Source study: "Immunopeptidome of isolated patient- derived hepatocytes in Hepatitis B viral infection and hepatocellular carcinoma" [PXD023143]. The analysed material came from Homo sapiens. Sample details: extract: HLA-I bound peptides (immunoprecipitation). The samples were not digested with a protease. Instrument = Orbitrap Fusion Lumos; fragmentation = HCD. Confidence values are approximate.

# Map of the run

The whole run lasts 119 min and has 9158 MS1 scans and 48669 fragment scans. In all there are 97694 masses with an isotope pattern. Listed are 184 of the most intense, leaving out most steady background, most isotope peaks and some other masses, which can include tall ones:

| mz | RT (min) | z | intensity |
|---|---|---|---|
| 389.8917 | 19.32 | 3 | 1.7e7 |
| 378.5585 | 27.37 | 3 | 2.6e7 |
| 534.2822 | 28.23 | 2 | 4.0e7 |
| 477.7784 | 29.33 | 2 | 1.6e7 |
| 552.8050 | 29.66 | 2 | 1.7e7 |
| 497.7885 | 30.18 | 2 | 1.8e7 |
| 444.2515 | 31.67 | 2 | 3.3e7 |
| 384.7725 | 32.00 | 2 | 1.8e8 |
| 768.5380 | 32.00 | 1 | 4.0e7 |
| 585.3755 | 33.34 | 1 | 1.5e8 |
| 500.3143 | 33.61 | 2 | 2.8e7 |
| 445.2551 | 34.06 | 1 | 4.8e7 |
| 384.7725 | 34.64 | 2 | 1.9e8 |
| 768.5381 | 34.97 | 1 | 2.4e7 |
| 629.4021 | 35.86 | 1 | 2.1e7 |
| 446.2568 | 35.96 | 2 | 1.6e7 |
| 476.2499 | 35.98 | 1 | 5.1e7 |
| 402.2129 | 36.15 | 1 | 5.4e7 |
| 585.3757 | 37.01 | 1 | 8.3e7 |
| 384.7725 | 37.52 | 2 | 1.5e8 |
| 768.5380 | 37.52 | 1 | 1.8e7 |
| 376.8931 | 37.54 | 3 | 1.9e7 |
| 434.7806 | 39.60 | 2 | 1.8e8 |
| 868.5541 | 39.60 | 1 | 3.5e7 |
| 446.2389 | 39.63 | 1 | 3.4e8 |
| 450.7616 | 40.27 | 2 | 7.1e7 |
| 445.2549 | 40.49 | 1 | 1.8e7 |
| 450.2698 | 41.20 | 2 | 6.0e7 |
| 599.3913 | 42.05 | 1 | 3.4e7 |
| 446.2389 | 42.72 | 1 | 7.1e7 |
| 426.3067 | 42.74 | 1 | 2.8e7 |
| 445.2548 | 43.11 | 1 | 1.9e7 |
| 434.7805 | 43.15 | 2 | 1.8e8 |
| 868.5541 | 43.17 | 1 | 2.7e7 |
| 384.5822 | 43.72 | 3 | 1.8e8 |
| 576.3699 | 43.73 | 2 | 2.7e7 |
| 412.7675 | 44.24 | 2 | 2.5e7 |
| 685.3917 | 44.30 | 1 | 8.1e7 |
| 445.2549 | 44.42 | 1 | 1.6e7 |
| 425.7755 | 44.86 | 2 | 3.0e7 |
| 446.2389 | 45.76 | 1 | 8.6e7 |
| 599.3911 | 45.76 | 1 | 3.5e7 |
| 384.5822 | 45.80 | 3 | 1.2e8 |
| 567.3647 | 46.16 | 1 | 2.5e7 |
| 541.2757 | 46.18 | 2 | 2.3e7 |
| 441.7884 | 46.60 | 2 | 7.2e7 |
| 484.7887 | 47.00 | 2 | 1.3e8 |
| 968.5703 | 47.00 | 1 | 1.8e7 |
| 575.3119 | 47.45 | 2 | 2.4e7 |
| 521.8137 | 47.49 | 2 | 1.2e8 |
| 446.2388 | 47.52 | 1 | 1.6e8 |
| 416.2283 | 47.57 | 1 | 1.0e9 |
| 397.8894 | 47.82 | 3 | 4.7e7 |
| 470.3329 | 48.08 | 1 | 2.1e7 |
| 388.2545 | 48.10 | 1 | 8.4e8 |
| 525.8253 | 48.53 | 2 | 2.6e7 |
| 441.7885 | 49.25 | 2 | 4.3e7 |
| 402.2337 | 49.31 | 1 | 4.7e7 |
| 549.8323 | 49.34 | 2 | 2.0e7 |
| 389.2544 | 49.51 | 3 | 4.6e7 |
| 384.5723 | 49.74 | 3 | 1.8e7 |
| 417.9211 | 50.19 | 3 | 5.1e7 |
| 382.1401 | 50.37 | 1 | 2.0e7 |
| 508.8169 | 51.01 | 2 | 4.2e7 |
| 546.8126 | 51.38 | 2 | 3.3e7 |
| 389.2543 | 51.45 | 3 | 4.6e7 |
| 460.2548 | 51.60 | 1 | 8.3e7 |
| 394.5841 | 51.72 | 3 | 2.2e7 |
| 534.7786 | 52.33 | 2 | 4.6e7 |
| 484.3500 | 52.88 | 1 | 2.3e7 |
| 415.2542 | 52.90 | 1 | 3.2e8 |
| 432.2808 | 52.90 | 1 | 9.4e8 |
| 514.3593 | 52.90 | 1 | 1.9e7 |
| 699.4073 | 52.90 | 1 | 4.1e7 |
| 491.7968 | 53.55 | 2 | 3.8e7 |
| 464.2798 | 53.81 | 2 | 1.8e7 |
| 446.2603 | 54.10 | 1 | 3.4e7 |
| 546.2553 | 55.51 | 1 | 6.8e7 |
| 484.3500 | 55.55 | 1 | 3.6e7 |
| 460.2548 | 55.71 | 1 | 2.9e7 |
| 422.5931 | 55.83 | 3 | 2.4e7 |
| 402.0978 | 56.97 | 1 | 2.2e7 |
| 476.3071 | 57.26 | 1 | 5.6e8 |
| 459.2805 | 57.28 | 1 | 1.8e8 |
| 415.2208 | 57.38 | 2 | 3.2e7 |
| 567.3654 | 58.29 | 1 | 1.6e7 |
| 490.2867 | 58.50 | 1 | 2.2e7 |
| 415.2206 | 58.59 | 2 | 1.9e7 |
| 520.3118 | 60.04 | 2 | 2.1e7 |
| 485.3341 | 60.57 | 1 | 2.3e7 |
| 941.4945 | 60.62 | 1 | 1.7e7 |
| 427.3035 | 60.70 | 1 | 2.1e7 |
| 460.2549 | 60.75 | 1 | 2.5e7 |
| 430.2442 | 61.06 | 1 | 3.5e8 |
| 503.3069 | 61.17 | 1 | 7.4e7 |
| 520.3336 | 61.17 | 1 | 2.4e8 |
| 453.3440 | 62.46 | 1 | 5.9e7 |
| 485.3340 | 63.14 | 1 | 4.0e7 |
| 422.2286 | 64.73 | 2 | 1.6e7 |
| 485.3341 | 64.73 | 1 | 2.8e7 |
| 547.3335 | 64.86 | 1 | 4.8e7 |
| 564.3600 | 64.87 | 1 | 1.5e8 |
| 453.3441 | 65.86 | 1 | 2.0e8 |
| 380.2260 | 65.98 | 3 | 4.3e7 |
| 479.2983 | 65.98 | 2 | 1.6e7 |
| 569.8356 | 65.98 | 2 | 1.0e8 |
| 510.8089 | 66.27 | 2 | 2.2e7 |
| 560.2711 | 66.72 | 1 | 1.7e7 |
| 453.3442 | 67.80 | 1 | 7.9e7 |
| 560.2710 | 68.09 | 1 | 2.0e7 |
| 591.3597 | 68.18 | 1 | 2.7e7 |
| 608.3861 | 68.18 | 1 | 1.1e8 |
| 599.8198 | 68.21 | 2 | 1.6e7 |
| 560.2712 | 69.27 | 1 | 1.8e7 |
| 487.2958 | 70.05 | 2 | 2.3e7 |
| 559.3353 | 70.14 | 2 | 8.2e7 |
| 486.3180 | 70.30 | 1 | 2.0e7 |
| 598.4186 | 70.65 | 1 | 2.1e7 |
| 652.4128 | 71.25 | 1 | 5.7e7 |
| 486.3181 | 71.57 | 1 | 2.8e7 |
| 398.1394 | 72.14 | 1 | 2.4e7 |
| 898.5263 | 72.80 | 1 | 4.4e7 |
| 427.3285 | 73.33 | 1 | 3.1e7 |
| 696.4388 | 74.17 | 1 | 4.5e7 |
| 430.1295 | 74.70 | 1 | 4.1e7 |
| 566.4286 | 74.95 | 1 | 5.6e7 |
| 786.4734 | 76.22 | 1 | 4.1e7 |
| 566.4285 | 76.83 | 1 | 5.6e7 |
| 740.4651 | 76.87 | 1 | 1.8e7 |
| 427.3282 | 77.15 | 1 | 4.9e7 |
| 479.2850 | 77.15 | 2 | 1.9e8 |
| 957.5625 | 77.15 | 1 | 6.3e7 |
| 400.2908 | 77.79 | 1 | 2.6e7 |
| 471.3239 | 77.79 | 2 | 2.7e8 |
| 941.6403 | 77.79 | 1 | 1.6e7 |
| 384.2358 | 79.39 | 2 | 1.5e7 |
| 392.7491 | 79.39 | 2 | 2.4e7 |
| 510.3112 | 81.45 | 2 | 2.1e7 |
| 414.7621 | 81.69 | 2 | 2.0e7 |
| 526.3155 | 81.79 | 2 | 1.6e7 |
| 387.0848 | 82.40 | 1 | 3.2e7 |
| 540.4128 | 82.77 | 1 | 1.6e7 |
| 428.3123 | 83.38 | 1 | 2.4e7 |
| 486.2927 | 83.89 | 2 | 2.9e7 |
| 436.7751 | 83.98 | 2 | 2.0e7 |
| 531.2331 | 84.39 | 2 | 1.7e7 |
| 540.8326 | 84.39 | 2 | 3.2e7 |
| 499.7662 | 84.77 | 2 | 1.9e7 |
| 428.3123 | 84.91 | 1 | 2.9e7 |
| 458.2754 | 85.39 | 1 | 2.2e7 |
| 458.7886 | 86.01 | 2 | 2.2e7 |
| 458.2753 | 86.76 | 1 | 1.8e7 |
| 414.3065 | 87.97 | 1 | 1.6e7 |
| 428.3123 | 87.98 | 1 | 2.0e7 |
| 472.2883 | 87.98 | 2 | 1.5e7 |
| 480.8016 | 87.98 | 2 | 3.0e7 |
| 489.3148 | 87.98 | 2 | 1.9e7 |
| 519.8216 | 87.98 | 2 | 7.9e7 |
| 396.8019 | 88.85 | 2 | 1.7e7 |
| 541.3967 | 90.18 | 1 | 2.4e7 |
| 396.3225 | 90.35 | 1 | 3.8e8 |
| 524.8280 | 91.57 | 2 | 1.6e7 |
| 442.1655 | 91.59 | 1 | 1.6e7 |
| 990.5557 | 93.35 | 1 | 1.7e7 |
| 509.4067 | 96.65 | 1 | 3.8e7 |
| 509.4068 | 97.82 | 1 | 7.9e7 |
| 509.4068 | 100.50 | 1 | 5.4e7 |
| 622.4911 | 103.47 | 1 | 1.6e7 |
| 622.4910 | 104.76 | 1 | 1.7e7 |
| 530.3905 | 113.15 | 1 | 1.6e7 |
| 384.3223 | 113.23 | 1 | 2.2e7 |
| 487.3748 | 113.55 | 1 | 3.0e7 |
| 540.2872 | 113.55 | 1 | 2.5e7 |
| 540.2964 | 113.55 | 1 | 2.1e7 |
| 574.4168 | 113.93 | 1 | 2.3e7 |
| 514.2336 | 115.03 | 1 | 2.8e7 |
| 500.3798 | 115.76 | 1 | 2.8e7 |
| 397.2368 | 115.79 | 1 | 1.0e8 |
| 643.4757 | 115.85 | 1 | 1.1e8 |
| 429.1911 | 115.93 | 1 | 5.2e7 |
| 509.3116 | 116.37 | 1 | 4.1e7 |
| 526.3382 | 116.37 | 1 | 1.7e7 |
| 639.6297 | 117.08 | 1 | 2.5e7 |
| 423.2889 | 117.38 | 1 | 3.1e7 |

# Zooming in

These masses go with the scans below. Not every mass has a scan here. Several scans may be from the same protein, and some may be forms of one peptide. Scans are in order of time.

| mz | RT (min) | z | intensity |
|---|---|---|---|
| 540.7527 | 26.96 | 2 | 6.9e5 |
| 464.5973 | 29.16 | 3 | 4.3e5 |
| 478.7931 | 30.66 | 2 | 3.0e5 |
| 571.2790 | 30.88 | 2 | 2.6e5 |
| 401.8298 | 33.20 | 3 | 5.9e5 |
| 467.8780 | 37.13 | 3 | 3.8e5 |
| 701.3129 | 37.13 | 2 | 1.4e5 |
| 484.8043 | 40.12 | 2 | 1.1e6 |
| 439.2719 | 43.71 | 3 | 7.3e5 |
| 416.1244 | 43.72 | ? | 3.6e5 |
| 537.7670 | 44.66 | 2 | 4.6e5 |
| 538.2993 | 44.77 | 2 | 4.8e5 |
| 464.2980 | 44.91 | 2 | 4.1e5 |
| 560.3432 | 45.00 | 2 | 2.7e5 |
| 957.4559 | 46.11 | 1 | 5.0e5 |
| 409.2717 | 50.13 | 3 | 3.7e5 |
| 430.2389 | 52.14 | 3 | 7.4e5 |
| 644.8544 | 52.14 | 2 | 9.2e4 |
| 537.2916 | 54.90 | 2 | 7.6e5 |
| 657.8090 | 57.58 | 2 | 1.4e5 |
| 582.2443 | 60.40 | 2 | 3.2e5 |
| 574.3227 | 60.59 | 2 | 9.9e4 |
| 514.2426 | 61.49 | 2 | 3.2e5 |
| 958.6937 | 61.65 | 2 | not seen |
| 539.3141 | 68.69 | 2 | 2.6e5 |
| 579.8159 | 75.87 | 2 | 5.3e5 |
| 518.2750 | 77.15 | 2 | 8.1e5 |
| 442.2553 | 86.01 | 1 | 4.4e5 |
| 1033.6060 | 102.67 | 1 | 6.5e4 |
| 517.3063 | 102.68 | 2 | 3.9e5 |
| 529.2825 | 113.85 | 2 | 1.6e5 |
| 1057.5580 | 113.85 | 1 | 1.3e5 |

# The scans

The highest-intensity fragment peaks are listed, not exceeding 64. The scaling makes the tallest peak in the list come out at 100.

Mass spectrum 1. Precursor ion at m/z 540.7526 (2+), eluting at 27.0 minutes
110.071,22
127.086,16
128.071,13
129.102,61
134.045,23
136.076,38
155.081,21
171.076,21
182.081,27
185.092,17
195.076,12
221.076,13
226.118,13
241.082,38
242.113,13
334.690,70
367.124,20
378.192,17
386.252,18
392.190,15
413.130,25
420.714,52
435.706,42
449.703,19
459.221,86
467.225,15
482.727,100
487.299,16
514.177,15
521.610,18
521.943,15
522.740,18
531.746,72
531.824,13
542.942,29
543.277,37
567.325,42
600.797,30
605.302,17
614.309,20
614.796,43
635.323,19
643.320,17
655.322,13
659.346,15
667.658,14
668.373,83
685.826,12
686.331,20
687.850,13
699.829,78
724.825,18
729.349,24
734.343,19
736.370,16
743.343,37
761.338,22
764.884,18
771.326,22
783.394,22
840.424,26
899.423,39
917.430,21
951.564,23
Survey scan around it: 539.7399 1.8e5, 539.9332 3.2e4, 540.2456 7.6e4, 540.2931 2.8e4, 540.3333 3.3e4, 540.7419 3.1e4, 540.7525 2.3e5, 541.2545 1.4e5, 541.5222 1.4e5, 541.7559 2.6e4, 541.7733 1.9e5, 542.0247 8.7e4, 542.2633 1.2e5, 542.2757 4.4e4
Explained peaks: y_1 182.08, y_4 567.33, y_5 668.37, y_5^2+ 334.69, y_6 783.39, y_7 840.42, y_7^2+ 420.71, b_2 241.08, b_4 413.13, b_5 514.18, b_7 771.33, b_8 899.42, precursor-18^2+ 531.75, internal TRK 386.25, internal TTRK 487.30, imm Y 136.08
Likeliest peptide: [-17.0265]-QEGDTTRKY - firm
Source protein: Nuclear receptor coactivator 2 (NCOA2, Q15596)

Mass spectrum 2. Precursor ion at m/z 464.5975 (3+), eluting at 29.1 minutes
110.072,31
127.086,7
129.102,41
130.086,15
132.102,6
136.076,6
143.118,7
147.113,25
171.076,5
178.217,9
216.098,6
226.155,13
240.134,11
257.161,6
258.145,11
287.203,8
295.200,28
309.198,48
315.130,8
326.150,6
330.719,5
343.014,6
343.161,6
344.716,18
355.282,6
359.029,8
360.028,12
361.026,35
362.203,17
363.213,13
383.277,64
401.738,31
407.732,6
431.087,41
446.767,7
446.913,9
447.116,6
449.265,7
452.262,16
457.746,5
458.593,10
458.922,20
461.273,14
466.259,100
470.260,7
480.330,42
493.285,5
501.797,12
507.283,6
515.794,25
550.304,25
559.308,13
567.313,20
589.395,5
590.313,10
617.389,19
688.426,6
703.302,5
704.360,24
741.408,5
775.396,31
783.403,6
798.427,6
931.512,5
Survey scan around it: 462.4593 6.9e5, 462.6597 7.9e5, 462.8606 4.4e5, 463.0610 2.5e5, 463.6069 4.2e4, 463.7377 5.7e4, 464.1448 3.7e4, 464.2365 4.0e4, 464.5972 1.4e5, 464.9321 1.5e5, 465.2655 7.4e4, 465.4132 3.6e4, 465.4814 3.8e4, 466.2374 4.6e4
Explained peaks: y_1 147.11, y_3 362.20, y_4 461.27, y_5 590.31, y_6 704.36, y_7 775.40, b_3 383.28, b_4 480.33, b_5 617.39, b_5^2+ 309.20, b_6 688.43, b_6^2+ 344.72, b_7^2+ 401.74, b_8 931.51, b_8^2+ 466.26, b_9^2+ 515.79, b_10^2+ 559.31, y_1-18 129.10, y_1-17 130.09, y_2-18 257.16, y_2-17 258.15, b_2-17^2+ 127.09, b_8-17^2+ 457.75, b_9-17^2+ 507.28, b_10-18^2+ 550.30, a_3 355.28, a_5 589.40, precursor-18^3+ 458.59, precursor-17^3+ 458.92, internal SQ 216.10, internal ANE 315.13, internal NEV 343.16, imm H 110.07
Likeliest peptide: RLLPHANEVSQK - firm
Source protein: Apolipoprotein A-IV (APOA4, P06727)
Looks chimeric with: KPHPPPSGL/2 at m/z 465.26, with y_1 132.10, b_2 226.16, b_3 363.21, y_5 470.26, y_6 567.31, b_7 741.41, b_8 798.43

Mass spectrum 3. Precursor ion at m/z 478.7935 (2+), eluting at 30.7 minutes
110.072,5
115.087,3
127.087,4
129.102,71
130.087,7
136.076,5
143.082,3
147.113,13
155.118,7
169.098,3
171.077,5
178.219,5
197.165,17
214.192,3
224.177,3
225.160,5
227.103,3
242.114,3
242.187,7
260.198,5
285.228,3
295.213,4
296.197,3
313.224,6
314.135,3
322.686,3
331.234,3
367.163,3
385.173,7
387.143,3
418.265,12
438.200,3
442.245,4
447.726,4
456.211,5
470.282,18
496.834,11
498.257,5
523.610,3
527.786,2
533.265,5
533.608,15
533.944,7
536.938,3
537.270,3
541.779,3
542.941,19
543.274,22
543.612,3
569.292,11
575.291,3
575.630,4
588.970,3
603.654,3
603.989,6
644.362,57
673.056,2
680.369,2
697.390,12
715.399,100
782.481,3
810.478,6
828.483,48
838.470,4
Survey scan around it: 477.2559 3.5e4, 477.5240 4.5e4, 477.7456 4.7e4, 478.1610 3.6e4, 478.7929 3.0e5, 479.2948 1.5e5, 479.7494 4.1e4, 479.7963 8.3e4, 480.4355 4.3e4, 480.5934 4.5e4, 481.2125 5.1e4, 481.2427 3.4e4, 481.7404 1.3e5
Explained peaks: y_1 147.11, y_2 260.20, y_3 331.23, y_4 418.27, y_6 644.36, y_6^2+ 322.69, y_7 715.40, y_8 828.48, b_2 242.19, b_3 313.22, b_7 697.39, b_8 810.48, y_1-18 129.10, y_1-17 130.09, b_2-18 224.18, b_2-17 225.16, b_3-18 295.21, b_3-17 296.20, b_7-17 680.37, a_2 214.19, a_3 285.23, a_8 782.48, precursor-17^2+ 470.28, internal AP 169.10, internal PE 227.10, internal PES 314.14, internal APES 385.17, internal PESAI 498.26
Likeliest peptide: KIAPESAIK - firm
Source protein: Mitochondrial adenyl nucleotide antiporter SLC25A25 (SLC25A25, Q6KCM7) (or a close relative)

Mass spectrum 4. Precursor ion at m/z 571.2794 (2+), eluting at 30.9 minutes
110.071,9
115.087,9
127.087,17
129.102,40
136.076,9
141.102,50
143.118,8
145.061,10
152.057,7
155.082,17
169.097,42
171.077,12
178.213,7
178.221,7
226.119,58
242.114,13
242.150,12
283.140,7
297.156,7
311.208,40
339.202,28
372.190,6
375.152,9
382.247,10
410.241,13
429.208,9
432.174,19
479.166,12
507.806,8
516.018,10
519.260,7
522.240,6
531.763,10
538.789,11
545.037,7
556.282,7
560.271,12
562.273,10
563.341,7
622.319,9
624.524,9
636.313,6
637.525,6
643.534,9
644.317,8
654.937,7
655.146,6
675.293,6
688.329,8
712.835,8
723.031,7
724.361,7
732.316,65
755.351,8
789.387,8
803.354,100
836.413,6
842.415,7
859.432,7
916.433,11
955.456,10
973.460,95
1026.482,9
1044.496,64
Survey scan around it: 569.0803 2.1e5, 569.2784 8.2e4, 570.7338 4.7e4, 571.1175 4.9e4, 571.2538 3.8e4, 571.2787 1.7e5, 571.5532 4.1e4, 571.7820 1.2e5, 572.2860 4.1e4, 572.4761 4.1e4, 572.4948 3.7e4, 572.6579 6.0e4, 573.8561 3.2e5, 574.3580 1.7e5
Explained peaks: no ion series assigned
Likeliest peptide: unidentified

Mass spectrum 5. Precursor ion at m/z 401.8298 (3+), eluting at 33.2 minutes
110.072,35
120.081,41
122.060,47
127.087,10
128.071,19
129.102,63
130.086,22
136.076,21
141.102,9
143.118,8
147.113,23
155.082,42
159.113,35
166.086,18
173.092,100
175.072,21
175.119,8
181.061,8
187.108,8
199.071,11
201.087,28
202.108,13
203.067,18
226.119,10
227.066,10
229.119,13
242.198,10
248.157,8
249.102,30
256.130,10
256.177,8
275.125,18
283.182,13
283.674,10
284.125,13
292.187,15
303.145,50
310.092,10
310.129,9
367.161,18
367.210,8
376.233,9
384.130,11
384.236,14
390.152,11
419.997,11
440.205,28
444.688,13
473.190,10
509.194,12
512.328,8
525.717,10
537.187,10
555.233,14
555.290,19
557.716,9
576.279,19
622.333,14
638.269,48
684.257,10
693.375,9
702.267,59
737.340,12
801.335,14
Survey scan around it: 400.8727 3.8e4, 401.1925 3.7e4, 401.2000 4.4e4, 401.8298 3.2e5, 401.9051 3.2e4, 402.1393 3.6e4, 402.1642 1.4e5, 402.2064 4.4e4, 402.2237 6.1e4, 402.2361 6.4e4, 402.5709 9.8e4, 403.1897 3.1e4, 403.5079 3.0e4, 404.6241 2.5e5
Explained peaks: y_1 166.09, y_2 303.15, y_3 440.21, y_4 555.23, y_5 702.27, y_6 801.34, y_7^2+ 444.69, b_2 201.09, y_5-64 638.27, y_5-18 684.26, y_6-64 737.34, y_9-18^2+ 557.72, a_2 173.09, internal DHH 390.15, internal M[+15.9949]DHH 537.19, imm H 110.07, imm F 120.08
Likeliest peptide: AEDSVM[+15.9949]DHHF - firm
Source protein: SERPINE1 mRNA-binding protein 1 (SERBP1, Q8NC51)

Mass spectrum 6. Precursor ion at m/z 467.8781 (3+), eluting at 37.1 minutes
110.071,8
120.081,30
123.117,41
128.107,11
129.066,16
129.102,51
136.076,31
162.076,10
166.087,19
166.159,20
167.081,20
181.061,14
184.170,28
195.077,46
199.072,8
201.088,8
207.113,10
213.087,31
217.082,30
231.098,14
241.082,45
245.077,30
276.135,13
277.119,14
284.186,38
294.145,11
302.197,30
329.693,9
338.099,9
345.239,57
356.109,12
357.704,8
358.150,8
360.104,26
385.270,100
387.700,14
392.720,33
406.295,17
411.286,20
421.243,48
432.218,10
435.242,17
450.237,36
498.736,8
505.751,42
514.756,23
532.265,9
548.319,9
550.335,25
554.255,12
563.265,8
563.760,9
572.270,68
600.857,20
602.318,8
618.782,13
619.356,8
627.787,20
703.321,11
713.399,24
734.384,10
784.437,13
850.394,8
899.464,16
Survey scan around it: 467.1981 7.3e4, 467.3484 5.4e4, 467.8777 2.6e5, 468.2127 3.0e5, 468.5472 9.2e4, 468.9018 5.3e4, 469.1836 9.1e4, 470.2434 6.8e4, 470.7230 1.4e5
Explained peaks: y_1 166.09, y_2 294.15, y_4 550.34, y_5 713.40, y_6 784.44, y_6^2+ 392.72, y_7 899.46, y_7^2+ 450.24, y_8^2+ 514.76, y_9^2+ 572.27, y_2-18 276.14, y_2-17 277.12, y_8-18^2+ 505.75, y_9-18^2+ 563.27, y_9-17^2+ 563.76, y_10-18^2+ 627.79, b_2-18 241.08, b_3-18 356.11, a_2 231.10, internal DED 360.10, internal YKKQ 548.32, imm F 120.08, imm Y 136.08
Likeliest peptide: EEDEDAYKKQF - firm
Source protein: Large ribosomal subunit protein uL18 (RPL5, P46777)

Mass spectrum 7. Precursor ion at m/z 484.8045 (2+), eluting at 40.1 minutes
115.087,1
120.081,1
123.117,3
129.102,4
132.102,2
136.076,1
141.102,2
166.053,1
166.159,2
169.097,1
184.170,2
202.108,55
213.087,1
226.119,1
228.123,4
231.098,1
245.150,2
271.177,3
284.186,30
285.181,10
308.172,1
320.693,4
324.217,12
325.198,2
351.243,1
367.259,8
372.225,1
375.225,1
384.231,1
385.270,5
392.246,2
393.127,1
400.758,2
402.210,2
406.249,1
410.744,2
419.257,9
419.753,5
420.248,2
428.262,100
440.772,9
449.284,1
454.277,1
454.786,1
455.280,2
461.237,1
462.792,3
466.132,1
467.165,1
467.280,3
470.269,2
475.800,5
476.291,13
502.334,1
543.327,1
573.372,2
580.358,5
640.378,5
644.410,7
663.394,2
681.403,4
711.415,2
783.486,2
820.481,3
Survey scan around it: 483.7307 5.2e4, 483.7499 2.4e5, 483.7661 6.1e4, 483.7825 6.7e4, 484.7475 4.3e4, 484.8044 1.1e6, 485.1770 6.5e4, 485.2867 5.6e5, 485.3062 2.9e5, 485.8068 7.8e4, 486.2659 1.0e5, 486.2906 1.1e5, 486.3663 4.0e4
Explained peaks: y_1 132.10, y_4 502.33, y_5 573.37, y_6 644.41, y_7^2+ 400.76, y_8^2+ 449.28, b_2 169.10, b_3 325.20, b_6 580.36, b_7 681.40, b_8^2+ 419.26, y_2-17 271.18, y_3-17 372.23, y_7-17 783.49, y_7-17^2+ 392.25, y_8-17^2+ 440.77, b_3-17 308.17, b_7-18 663.39, b_8-17 820.48, b_8-17^2+ 410.74, a_2 141.10, precursor-18^2+ 475.80, precursor-17^2+ 476.29
Likeliest peptide: APRAALTRL - firm
Source protein: Conserved oligomeric Golgi complex subunit 7 (COG7, P83436)

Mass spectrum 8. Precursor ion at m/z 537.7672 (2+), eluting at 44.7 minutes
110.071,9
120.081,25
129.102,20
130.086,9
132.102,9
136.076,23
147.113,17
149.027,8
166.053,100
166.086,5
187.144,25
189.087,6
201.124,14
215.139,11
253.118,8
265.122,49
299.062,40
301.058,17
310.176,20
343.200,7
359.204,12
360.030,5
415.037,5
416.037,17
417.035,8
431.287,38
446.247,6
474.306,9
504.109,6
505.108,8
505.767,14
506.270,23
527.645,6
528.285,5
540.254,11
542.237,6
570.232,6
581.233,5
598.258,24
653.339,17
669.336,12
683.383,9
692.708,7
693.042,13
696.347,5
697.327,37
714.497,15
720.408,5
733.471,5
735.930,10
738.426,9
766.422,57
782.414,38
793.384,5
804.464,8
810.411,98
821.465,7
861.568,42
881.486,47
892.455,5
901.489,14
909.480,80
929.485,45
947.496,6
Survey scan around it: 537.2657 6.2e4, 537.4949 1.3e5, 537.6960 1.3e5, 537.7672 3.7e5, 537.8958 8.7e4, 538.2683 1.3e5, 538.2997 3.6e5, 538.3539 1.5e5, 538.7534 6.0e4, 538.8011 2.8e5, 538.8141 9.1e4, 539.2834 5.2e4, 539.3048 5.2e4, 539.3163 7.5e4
Explained peaks: y_1 166.05, y_2 265.12, y_6 720.41, b_5 598.26, b_6 697.33, b_7 810.41, b_8 909.48, y_2-64 201.12, b_5-17 581.23, b_7-17 793.38, b_8-17 892.46, a_6 669.34, a_7 782.41, a_8 881.49, precursor-64^2+ 505.77
Likeliest peptide: [-17.0265]-QENSRVIVM[+15.9949] - firm
Source protein: Tyrosine-protein phosphatase non-receptor type 6 (PTPN6, P29350) (or a close relative)

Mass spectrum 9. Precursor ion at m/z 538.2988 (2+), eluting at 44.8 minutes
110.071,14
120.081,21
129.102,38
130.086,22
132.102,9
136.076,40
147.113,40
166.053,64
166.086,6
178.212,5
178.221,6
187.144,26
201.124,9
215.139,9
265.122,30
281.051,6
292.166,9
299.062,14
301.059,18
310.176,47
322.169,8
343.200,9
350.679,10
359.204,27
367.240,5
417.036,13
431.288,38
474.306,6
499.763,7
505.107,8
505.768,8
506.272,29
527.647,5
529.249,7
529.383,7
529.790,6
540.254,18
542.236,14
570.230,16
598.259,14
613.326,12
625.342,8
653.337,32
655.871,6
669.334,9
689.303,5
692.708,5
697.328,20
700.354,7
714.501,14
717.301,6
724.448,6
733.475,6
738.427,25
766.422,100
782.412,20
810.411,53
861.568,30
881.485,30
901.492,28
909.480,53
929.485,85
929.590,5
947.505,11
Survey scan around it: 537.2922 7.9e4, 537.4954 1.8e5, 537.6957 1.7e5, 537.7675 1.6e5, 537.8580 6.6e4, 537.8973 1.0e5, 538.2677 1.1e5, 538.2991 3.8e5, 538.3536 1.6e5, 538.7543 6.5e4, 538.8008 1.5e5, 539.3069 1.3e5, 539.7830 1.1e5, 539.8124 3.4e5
Explained peaks: y_1 147.11, y_2 310.18, b_5 540.25, b_6 653.34, b_7 766.42, b_8 929.49, y_1-18 129.10, y_1-17 130.09, y_2-18 292.17, a_6 625.34, a_7 738.43, a_8 901.49, precursor-17^2+ 529.79, imm Y 136.08
Likeliest peptide: [-17.0265]-QSNARLLYK - firm
Source protein: Aryl hydrocarbon receptor (AHR, P35869)

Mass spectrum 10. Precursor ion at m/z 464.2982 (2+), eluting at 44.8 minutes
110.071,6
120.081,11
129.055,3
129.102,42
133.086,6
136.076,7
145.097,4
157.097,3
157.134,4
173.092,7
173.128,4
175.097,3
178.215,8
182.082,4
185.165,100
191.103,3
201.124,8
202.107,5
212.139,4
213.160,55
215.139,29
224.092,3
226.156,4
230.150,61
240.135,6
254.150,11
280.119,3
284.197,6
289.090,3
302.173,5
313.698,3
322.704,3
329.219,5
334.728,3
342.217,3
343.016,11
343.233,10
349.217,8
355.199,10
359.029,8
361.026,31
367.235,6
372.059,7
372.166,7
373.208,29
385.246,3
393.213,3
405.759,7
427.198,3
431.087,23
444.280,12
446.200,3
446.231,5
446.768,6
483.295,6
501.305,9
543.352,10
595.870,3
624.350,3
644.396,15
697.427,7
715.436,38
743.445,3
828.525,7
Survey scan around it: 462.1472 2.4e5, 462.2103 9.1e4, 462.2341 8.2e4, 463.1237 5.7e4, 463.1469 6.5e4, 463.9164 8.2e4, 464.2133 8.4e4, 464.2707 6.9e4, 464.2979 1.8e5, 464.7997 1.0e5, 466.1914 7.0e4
Explained peaks: y_2 215.14, y_3 343.23, y_4 444.28, y_5 543.35, y_6 644.40, y_6^2+ 322.70, y_7 715.44, y_8 828.53, b_2 213.16, b_3 284.20, b_4 385.25, b_8^2+ 405.76, y_6-18^2+ 313.70, y_7-18 697.43, y_7-18^2+ 349.22, b_4-18 367.24, a_2 185.17, internal AT-28 145.10, internal AT 173.09, internal TV-28 173.13, internal TV 201.12, internal TK-18 212.14, internal KP 226.16, internal TK 230.15, internal TVT 302.17, internal VTK 329.22, internal ATVT 373.21
Likeliest peptide: VLATVTKPV - firm
Source protein: Large ribosomal subunit protein eL6 (RPL6, Q02878)

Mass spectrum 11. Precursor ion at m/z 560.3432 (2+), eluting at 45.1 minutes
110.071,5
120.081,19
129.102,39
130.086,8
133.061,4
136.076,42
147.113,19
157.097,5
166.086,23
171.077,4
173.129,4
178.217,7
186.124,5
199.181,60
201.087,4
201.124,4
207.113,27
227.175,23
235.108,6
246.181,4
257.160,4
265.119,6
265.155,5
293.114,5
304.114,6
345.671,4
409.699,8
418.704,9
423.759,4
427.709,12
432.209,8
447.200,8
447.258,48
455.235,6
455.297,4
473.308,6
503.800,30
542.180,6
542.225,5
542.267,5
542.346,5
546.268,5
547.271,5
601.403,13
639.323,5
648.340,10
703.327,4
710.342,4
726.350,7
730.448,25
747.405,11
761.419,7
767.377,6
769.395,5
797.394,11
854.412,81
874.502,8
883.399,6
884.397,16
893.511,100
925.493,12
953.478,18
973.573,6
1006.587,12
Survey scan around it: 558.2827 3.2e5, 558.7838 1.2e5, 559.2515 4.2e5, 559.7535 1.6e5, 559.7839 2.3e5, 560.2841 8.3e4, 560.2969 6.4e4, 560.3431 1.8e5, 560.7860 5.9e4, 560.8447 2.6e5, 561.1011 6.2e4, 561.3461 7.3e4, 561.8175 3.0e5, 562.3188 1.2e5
Explained peaks: y_1 147.11, y_2 246.18, y_4 473.31, y_5 601.40, y_6 730.45, y_7 893.51, y_7^2+ 447.26, y_8 1006.59, y_8^2+ 503.80, b_2 227.18, b_6 761.42, b_7 874.50, b_8 973.57, y_1-18 129.10, y_1-17 130.09, y_4-18 455.30, a_2 199.18, internal YE-28 265.12, internal YE 293.11, imm Y 136.08
Likeliest peptide: LLYEKNLVK - firm
Source protein: Beta-galactoside alpha-2,6-sialyltransferase 1 (ST6GAL1, P15907)

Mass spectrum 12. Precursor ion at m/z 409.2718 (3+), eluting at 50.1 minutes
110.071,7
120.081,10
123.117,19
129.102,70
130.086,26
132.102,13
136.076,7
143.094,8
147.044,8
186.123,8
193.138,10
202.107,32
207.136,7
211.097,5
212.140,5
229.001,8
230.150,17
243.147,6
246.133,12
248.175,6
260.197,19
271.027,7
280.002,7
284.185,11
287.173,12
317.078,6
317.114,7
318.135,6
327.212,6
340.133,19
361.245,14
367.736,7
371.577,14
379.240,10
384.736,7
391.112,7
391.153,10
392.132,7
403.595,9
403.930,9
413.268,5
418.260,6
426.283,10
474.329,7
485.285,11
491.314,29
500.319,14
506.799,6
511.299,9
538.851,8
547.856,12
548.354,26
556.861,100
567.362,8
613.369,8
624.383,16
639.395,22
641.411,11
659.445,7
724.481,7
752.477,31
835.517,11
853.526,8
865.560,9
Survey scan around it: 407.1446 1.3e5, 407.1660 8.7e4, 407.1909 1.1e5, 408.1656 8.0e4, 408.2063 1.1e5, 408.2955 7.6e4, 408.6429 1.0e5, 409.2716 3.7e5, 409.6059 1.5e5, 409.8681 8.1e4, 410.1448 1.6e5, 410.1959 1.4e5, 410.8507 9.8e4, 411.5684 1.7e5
Explained peaks: y_1 132.10, y_2 260.20, y_3 361.25, y_4 474.33, y_6 659.45, y_10^2+ 556.86, y_10^3+ 371.58, b_5 567.36, b_5^2+ 284.19, b_6 624.38, b_7 752.48, b_8 865.56, b_10^2+ 547.86, b_7-18^2+ 367.74, b_10-18^2+ 538.85, a_7 724.48, precursor-17^3+ 403.60, internal PRSLG 511.30, internal PRSLGK 639.40, precursor-17^3+ isotope 403.93
Likeliest peptide: LPRSLGKLTKL - firm
Source protein: Protein scribble homolog (SCRIB, Q14160)

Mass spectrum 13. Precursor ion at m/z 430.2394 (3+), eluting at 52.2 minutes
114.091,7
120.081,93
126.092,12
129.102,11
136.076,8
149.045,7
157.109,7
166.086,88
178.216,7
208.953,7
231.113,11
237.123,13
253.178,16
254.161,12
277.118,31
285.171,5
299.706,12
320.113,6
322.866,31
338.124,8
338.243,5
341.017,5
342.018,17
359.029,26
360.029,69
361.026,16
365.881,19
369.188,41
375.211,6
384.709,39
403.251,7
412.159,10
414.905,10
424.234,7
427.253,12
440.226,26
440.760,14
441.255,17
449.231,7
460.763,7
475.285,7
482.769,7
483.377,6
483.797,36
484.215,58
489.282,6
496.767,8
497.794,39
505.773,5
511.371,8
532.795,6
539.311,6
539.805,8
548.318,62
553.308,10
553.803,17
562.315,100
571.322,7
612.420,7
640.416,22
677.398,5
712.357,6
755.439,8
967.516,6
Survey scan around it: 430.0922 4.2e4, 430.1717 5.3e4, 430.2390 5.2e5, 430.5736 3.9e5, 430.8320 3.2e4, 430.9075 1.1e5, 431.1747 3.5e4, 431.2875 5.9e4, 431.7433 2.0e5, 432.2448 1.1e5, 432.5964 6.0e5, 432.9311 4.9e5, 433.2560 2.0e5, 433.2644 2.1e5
Explained peaks: y_1 166.09, y_5 677.40, y_6^2+ 403.25, y_7^2+ 460.76, b_2 254.16, b_3 369.19, b_4 484.22, b_6^2+ 384.71, b_7^2+ 441.26, b_8^2+ 497.79, b_9^2+ 562.32, y_2-18 277.12, b_8-17^2+ 489.28, b_9-18^2+ 553.31, b_9-17^2+ 553.80, precursor-18^3+ 424.23, internal KRIL 511.37, imm F 120.08
Likeliest peptide: RPDDKRILEF - firm
Source protein: Protein O-GlcNAcase (OGA, O60502)

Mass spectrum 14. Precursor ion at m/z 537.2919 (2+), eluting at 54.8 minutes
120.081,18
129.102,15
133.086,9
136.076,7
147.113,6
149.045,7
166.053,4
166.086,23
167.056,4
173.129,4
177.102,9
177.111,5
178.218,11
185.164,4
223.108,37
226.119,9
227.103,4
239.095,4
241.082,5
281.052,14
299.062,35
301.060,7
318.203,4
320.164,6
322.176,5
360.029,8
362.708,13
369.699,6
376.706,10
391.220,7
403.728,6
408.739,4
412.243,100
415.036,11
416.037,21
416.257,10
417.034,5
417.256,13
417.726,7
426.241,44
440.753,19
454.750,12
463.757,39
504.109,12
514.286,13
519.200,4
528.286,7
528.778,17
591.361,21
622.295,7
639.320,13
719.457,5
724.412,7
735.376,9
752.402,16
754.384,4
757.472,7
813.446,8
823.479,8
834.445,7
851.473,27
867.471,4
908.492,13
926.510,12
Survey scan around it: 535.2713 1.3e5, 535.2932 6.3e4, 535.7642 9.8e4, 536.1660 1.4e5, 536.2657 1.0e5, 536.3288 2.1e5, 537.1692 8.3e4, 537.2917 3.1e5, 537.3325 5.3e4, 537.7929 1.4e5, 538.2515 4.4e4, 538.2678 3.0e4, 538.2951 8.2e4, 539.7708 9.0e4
Explained peaks: y_1 166.09, y_2 223.11, y_3 322.18, y_5 591.36, y_6 719.46, y_7^2+ 417.26, b_2 241.08, b_5 639.32, b_5^2+ 320.16, b_6 752.40, b_6^2+ 376.71, b_7 851.47, b_7^2+ 426.24, b_8 908.49, b_8^2+ 454.75, y_7-17^2+ 408.74, b_5-17 622.30, b_6-17 735.38, b_7-17 834.45, b_7-17^2+ 417.73, a_6 724.41, a_7 823.48, precursor-18^2+ 528.29, precursor-17^2+ 528.78, imm F 120.08
Likeliest peptide: [-17.0265]-QENKRLVGF - firm
Source protein: DCC-interacting protein 13-beta (APPL2, Q8NEU8)

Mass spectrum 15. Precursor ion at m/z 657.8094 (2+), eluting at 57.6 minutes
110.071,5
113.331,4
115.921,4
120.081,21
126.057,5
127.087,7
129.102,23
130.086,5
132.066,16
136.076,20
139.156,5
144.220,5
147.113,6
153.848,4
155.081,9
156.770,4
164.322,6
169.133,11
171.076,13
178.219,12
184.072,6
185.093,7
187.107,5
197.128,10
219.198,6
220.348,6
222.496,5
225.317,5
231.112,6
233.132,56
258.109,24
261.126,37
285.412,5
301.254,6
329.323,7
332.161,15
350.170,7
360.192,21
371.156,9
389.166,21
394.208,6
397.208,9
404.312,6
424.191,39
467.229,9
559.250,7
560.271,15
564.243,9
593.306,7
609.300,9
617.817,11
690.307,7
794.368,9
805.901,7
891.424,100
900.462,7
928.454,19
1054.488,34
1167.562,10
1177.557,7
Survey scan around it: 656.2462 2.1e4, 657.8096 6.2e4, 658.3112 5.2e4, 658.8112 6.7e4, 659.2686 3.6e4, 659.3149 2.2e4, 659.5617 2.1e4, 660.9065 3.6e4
Explained peaks: y_1 147.11, y_3 397.21, y_4 560.27, y_6 794.37, y_7 891.42, y_8 1054.49, y_9 1167.56, b_2 261.13, b_3 424.19, y_1-18 129.10, y_1-17 130.09, b_2-64 197.13, b_3-64 360.19, a_2 233.13, internal YPA 332.16, imm Y 136.08
Likeliest peptide: M[+15.9949]LYPAYYSYK - firm
Source protein: Receptor expression-enhancing protein 3 (REEP3, Q6NUK4)

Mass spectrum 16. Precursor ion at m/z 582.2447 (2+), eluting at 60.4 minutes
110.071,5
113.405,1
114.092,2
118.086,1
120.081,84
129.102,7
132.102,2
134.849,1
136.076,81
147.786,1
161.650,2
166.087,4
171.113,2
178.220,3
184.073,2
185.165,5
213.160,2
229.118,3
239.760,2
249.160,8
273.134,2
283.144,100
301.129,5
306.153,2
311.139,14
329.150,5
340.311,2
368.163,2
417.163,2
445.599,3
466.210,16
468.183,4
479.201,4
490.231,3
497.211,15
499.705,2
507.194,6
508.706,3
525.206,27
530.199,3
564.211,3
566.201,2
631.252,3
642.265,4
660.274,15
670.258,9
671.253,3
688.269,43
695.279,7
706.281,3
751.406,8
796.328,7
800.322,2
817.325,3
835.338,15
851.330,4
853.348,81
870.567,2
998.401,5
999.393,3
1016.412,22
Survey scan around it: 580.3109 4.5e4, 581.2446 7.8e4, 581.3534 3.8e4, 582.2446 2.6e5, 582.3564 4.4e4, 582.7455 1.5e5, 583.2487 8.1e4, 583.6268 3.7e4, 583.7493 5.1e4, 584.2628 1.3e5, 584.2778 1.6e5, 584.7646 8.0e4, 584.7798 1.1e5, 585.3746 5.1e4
Explained peaks: y_1 166.09, y_2 329.15, y_3 466.21, y_5 695.28, y_6 796.33, y_7 853.35, y_8 1016.41, y_8^2+ 508.71, b_2 311.14, b_3 368.16, b_7 835.34, b_8 998.40, b_8^2+ 499.71, y_8-17 999.39, b_7-18 817.33, a_2 283.14, internal HY-28 273.13, internal HY 301.13, internal TNDH 468.18, internal NDHY 530.20, imm H 110.07, imm F 120.08, imm Y 136.08
Likeliest peptide: FYGTNDHYF - firm
Source protein: Serum paraoxonase/arylesterase 1 (PON1, P27169)

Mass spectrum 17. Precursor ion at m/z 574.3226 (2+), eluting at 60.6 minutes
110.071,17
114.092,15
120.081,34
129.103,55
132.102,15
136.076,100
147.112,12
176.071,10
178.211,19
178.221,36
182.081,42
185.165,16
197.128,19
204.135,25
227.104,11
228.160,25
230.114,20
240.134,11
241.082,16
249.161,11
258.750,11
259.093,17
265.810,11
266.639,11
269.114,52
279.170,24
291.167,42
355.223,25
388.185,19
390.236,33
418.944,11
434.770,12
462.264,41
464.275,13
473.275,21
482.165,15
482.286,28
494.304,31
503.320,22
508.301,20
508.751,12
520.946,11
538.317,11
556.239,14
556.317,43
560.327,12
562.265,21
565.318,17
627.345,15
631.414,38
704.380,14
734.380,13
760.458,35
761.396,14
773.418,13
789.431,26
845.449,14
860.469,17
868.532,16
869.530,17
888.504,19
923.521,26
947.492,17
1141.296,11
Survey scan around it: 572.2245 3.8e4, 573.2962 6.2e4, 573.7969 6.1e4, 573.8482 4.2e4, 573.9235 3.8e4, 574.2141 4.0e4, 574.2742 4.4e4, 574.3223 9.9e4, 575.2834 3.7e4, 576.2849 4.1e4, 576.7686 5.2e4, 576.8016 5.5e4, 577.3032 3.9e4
Explained peaks: y_1 147.11, y_2 204.14, y_3 291.17, y_4 390.24, y_5 503.32, y_6 631.41, y_7 760.46, y_8 923.52, y_8^2+ 462.26, b_3 388.19, y_1-18 129.10, a_2 197.13, precursor-18^2+ 565.32, imm Y 136.08
Likeliest peptide: [-17.0265]-QIYEKIVSGK - firm
Source protein: cAMP-dependent protein kinase catalytic subunit alpha (PRKACA, P17612) (or a close relative)

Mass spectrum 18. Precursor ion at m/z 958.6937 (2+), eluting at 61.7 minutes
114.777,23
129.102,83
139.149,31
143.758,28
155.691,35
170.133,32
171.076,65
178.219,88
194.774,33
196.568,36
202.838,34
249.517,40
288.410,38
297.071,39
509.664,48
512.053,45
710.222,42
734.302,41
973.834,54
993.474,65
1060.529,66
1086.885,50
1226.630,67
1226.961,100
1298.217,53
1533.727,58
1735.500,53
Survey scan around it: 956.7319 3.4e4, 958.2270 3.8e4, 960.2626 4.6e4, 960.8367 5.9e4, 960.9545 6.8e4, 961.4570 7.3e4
Explained peaks: no ion series assigned
Likeliest peptide: no reliable match

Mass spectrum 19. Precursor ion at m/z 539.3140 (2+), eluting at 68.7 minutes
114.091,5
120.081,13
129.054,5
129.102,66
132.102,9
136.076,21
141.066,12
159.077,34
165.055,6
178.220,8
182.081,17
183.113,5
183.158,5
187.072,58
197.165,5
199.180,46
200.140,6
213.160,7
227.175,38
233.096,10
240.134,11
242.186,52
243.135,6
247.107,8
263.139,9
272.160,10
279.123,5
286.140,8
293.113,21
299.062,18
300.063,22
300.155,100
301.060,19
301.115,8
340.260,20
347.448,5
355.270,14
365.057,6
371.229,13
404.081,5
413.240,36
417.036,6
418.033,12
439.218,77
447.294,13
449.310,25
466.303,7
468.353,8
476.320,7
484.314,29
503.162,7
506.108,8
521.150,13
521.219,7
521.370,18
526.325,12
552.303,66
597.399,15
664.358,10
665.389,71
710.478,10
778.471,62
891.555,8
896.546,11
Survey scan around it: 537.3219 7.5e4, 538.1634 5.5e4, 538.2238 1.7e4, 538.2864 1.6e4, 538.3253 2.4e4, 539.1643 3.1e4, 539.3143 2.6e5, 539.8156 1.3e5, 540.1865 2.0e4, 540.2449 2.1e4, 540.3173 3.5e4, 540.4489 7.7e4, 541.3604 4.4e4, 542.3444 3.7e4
Explained peaks: y_1 182.08, y_3 439.22, y_4 552.30, y_5 665.39, y_6 778.47, y_7 891.56, b_2 187.07, b_3 300.16, b_4 413.24, b_5 526.33, b_8 896.55, y_2-18 293.11, a_2 159.08, a_3 272.16, internal II-28 199.18, internal II 227.18, internal LK 242.19, internal EI 243.14, internal III 340.26, internal ILK 355.27, internal LKE 371.23, internal IILK 468.35, internal ILKE 484.31, imm Y 136.08
Likeliest peptide: GEIIILKEY - firm
Source protein: SH3 domain-containing protein 19 (SH3D19, Q5HYK7)

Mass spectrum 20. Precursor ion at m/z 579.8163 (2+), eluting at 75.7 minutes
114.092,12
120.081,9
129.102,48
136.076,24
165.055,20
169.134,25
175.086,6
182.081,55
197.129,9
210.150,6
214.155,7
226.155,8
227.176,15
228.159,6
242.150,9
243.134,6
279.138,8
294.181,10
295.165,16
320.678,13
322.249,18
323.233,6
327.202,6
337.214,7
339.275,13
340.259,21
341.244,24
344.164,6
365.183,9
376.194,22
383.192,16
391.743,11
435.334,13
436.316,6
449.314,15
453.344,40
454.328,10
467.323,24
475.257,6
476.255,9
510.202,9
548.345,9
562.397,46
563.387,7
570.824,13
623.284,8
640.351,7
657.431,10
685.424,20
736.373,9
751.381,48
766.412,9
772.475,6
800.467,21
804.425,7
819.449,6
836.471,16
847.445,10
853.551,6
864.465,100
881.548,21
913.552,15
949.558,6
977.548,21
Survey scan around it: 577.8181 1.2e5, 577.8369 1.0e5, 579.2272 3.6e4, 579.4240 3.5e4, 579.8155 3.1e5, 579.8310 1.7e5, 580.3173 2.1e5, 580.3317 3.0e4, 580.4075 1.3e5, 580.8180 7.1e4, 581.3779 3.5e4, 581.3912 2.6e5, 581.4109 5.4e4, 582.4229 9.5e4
Explained peaks: y_1 182.08, y_2 295.17, b_2 242.15, b_4 476.26, b_5 623.28, b_6 751.38, b_6^2+ 376.19, b_7 864.47, b_8 977.55, b_7-64 800.47, b_7-17 847.45, b_8-64 913.55, a_2 214.16, a_7 836.47, a_8 949.56, internal QFSM[+15.9949] 510.20, imm F 120.08, imm Y 136.08
Likeliest peptide: IQFSM[+15.9949]KLLY - good; KPTIFYNLY - speculative
Source protein: Sarcospan (SSPN, Q14714)

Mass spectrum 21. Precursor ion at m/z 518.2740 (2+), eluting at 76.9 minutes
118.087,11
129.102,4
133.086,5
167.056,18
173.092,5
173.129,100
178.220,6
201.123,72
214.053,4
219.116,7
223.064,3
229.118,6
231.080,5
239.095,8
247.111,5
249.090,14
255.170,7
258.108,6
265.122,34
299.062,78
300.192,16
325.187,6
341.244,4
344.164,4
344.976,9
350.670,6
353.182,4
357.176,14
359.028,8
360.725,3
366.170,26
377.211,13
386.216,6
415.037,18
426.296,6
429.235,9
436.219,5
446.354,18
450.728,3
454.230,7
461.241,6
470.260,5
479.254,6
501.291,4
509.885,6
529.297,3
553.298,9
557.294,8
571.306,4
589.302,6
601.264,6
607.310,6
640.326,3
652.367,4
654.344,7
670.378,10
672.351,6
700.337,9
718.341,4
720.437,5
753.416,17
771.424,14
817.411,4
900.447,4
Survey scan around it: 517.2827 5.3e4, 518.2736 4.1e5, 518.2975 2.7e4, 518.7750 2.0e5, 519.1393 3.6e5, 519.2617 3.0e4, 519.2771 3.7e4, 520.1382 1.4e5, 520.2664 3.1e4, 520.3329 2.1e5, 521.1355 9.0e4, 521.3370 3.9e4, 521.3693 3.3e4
Explained peaks: y_1 118.09, y_2 265.12, y_3 366.17, y_4 479.25, y_5 607.31, b_2 201.12, b_3 300.19, b_4 429.24, b_5 557.29, b_6 670.38, b_7 771.42, y_2-18 247.11, y_4-18 461.24, y_5-18 589.30, y_6-18 718.34, y_7-18 817.41, b_6-18 652.37, b_7-18 753.42, b_8-18 900.45, a_2 173.13, a_5 529.30, internal VE 229.12, internal TM[+15.9949]-18 231.08, internal TM[+15.9949] 249.09, internal EQ 258.11, internal VEQ 357.18, internal LVEQ 470.26
Likeliest peptide: SLVEQLTM[+15.9949]V - firm
Source protein: Mediator of RNA polymerase II transcription subunit 24 (MED24, O75448)

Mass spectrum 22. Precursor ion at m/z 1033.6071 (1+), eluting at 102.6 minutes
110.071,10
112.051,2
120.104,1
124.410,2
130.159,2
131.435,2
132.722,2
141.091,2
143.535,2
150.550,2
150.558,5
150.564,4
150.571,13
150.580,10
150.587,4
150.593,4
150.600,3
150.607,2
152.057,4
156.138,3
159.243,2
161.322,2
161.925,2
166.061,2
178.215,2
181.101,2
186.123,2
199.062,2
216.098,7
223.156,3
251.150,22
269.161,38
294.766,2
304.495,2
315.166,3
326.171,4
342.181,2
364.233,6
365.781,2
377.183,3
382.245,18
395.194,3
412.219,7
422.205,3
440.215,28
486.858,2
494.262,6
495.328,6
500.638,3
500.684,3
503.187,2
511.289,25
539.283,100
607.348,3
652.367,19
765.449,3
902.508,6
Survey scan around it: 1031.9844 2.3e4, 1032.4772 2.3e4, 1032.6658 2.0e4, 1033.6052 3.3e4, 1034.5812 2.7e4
Explained peaks: y_2 269.16, y_3 382.25, y_4 495.33, b_3 326.17, b_4 440.22, b_5 539.28, b_6 652.37, b_7 765.45, b_8 902.51, y_2-18 251.15, y_3-18 364.23, b_4-18 422.21, a_4 412.22, a_5 511.29, internal TN 216.10, internal TNV 315.17, imm H 110.07
Likeliest peptide: [-17.0265]-QLTNVILHL - firm
Source protein: Mitochondrial dynamics protein MIEF1 (MIEF1, Q9NQG6)

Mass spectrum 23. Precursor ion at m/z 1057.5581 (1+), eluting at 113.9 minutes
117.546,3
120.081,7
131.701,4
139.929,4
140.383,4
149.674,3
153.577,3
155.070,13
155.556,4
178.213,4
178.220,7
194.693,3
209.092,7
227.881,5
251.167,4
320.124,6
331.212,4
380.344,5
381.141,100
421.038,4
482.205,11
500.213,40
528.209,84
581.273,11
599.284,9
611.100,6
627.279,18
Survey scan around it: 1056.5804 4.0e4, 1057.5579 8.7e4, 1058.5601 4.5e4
Explained peaks: b_2 209.09, b_4 381.14, b_5 528.21, b_6 627.28, a_5 500.21, a_6 599.28, internal GDF 320.12, imm F 120.08
Likeliest peptide: [-17.0265]-QPGDFVLSVL - good
Source protein: Tyrosine-protein phosphatase non-receptor type 6 (PTPN6, P29350)

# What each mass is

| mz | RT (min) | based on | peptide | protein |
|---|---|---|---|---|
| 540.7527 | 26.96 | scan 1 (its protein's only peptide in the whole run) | [-17.0265]-QEGDTTRKY | NCOA2 (rests on one peptide) |
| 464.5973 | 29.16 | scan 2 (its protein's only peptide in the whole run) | RLLPHANEVSQK | APOA4 (rests on one peptide) |
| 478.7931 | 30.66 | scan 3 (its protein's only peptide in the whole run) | KIAPESAIK | SLC25A25 (or a close relative) (rests on one peptide) |
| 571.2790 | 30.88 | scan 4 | not assigned | - |
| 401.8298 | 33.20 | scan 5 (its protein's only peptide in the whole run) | AEDSVM[+15.9949]DHHF | SERBP1 (rests on one peptide) |
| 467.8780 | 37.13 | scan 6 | EEDEDAYKKQF | RPL5 |
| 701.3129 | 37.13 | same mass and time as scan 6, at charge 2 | EEDEDAYKKQF | RPL5 |
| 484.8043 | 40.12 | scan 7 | APRAALTRL | COG7 |
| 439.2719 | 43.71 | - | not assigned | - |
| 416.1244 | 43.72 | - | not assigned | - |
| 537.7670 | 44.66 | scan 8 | [-17.0265]-QENSRVIVM[+15.9949] | PTPN6 (or a close relative) |
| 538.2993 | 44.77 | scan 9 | [-17.0265]-QSNARLLYK | AHR |
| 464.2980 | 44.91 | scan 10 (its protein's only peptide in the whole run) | VLATVTKPV | RPL6 (rests on one peptide) |
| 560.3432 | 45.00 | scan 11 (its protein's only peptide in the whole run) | LLYEKNLVK | ST6GAL1 (rests on one peptide) |
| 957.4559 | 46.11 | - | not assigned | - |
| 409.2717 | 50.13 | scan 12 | LPRSLGKLTKL | SCRIB |
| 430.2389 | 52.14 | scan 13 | RPDDKRILEF | OGA |
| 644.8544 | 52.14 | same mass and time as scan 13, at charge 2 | RPDDKRILEF | OGA |
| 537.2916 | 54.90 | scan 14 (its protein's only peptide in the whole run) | [-17.0265]-QENKRLVGF | APPL2 (rests on one peptide) |
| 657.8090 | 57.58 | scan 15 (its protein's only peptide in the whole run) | M[+15.9949]LYPAYYSYK | REEP3 (rests on one peptide) |
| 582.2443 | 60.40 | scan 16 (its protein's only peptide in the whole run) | FYGTNDHYF | PON1 (rests on one peptide) |
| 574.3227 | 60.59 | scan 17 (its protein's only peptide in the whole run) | [-17.0265]-QIYEKIVSGK | PRKACA (or a close relative) (rests on one peptide) |
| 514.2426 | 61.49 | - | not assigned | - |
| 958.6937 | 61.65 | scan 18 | not assigned | - |
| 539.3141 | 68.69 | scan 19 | GEIIILKEY | SH3D19 |
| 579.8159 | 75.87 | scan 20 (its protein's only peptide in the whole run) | IQFSM[+15.9949]KLLY | SSPN (rests on one peptide) |
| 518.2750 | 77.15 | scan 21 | SLVEQLTM[+15.9949]V | MED24 |
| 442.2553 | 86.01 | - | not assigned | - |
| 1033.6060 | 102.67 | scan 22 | [-17.0265]-QLTNVILHL | MIEF1 |
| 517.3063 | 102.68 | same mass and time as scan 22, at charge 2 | [-17.0265]-QLTNVILHL | MIEF1 |
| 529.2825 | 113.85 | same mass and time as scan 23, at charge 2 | [-17.0265]-QPGDFVLSVL | PTPN6 |
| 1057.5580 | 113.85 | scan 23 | [-17.0265]-QPGDFVLSVL | PTPN6 |

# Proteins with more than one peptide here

- Scans 8 and 23: 2 peptides of Tyrosine-protein phosphatase non-receptor type 6 (PTPN6, P29350). These scans cover residues 141-150 and 341-349 of its 595 residues. 1 of the peptides could also come from a close relative.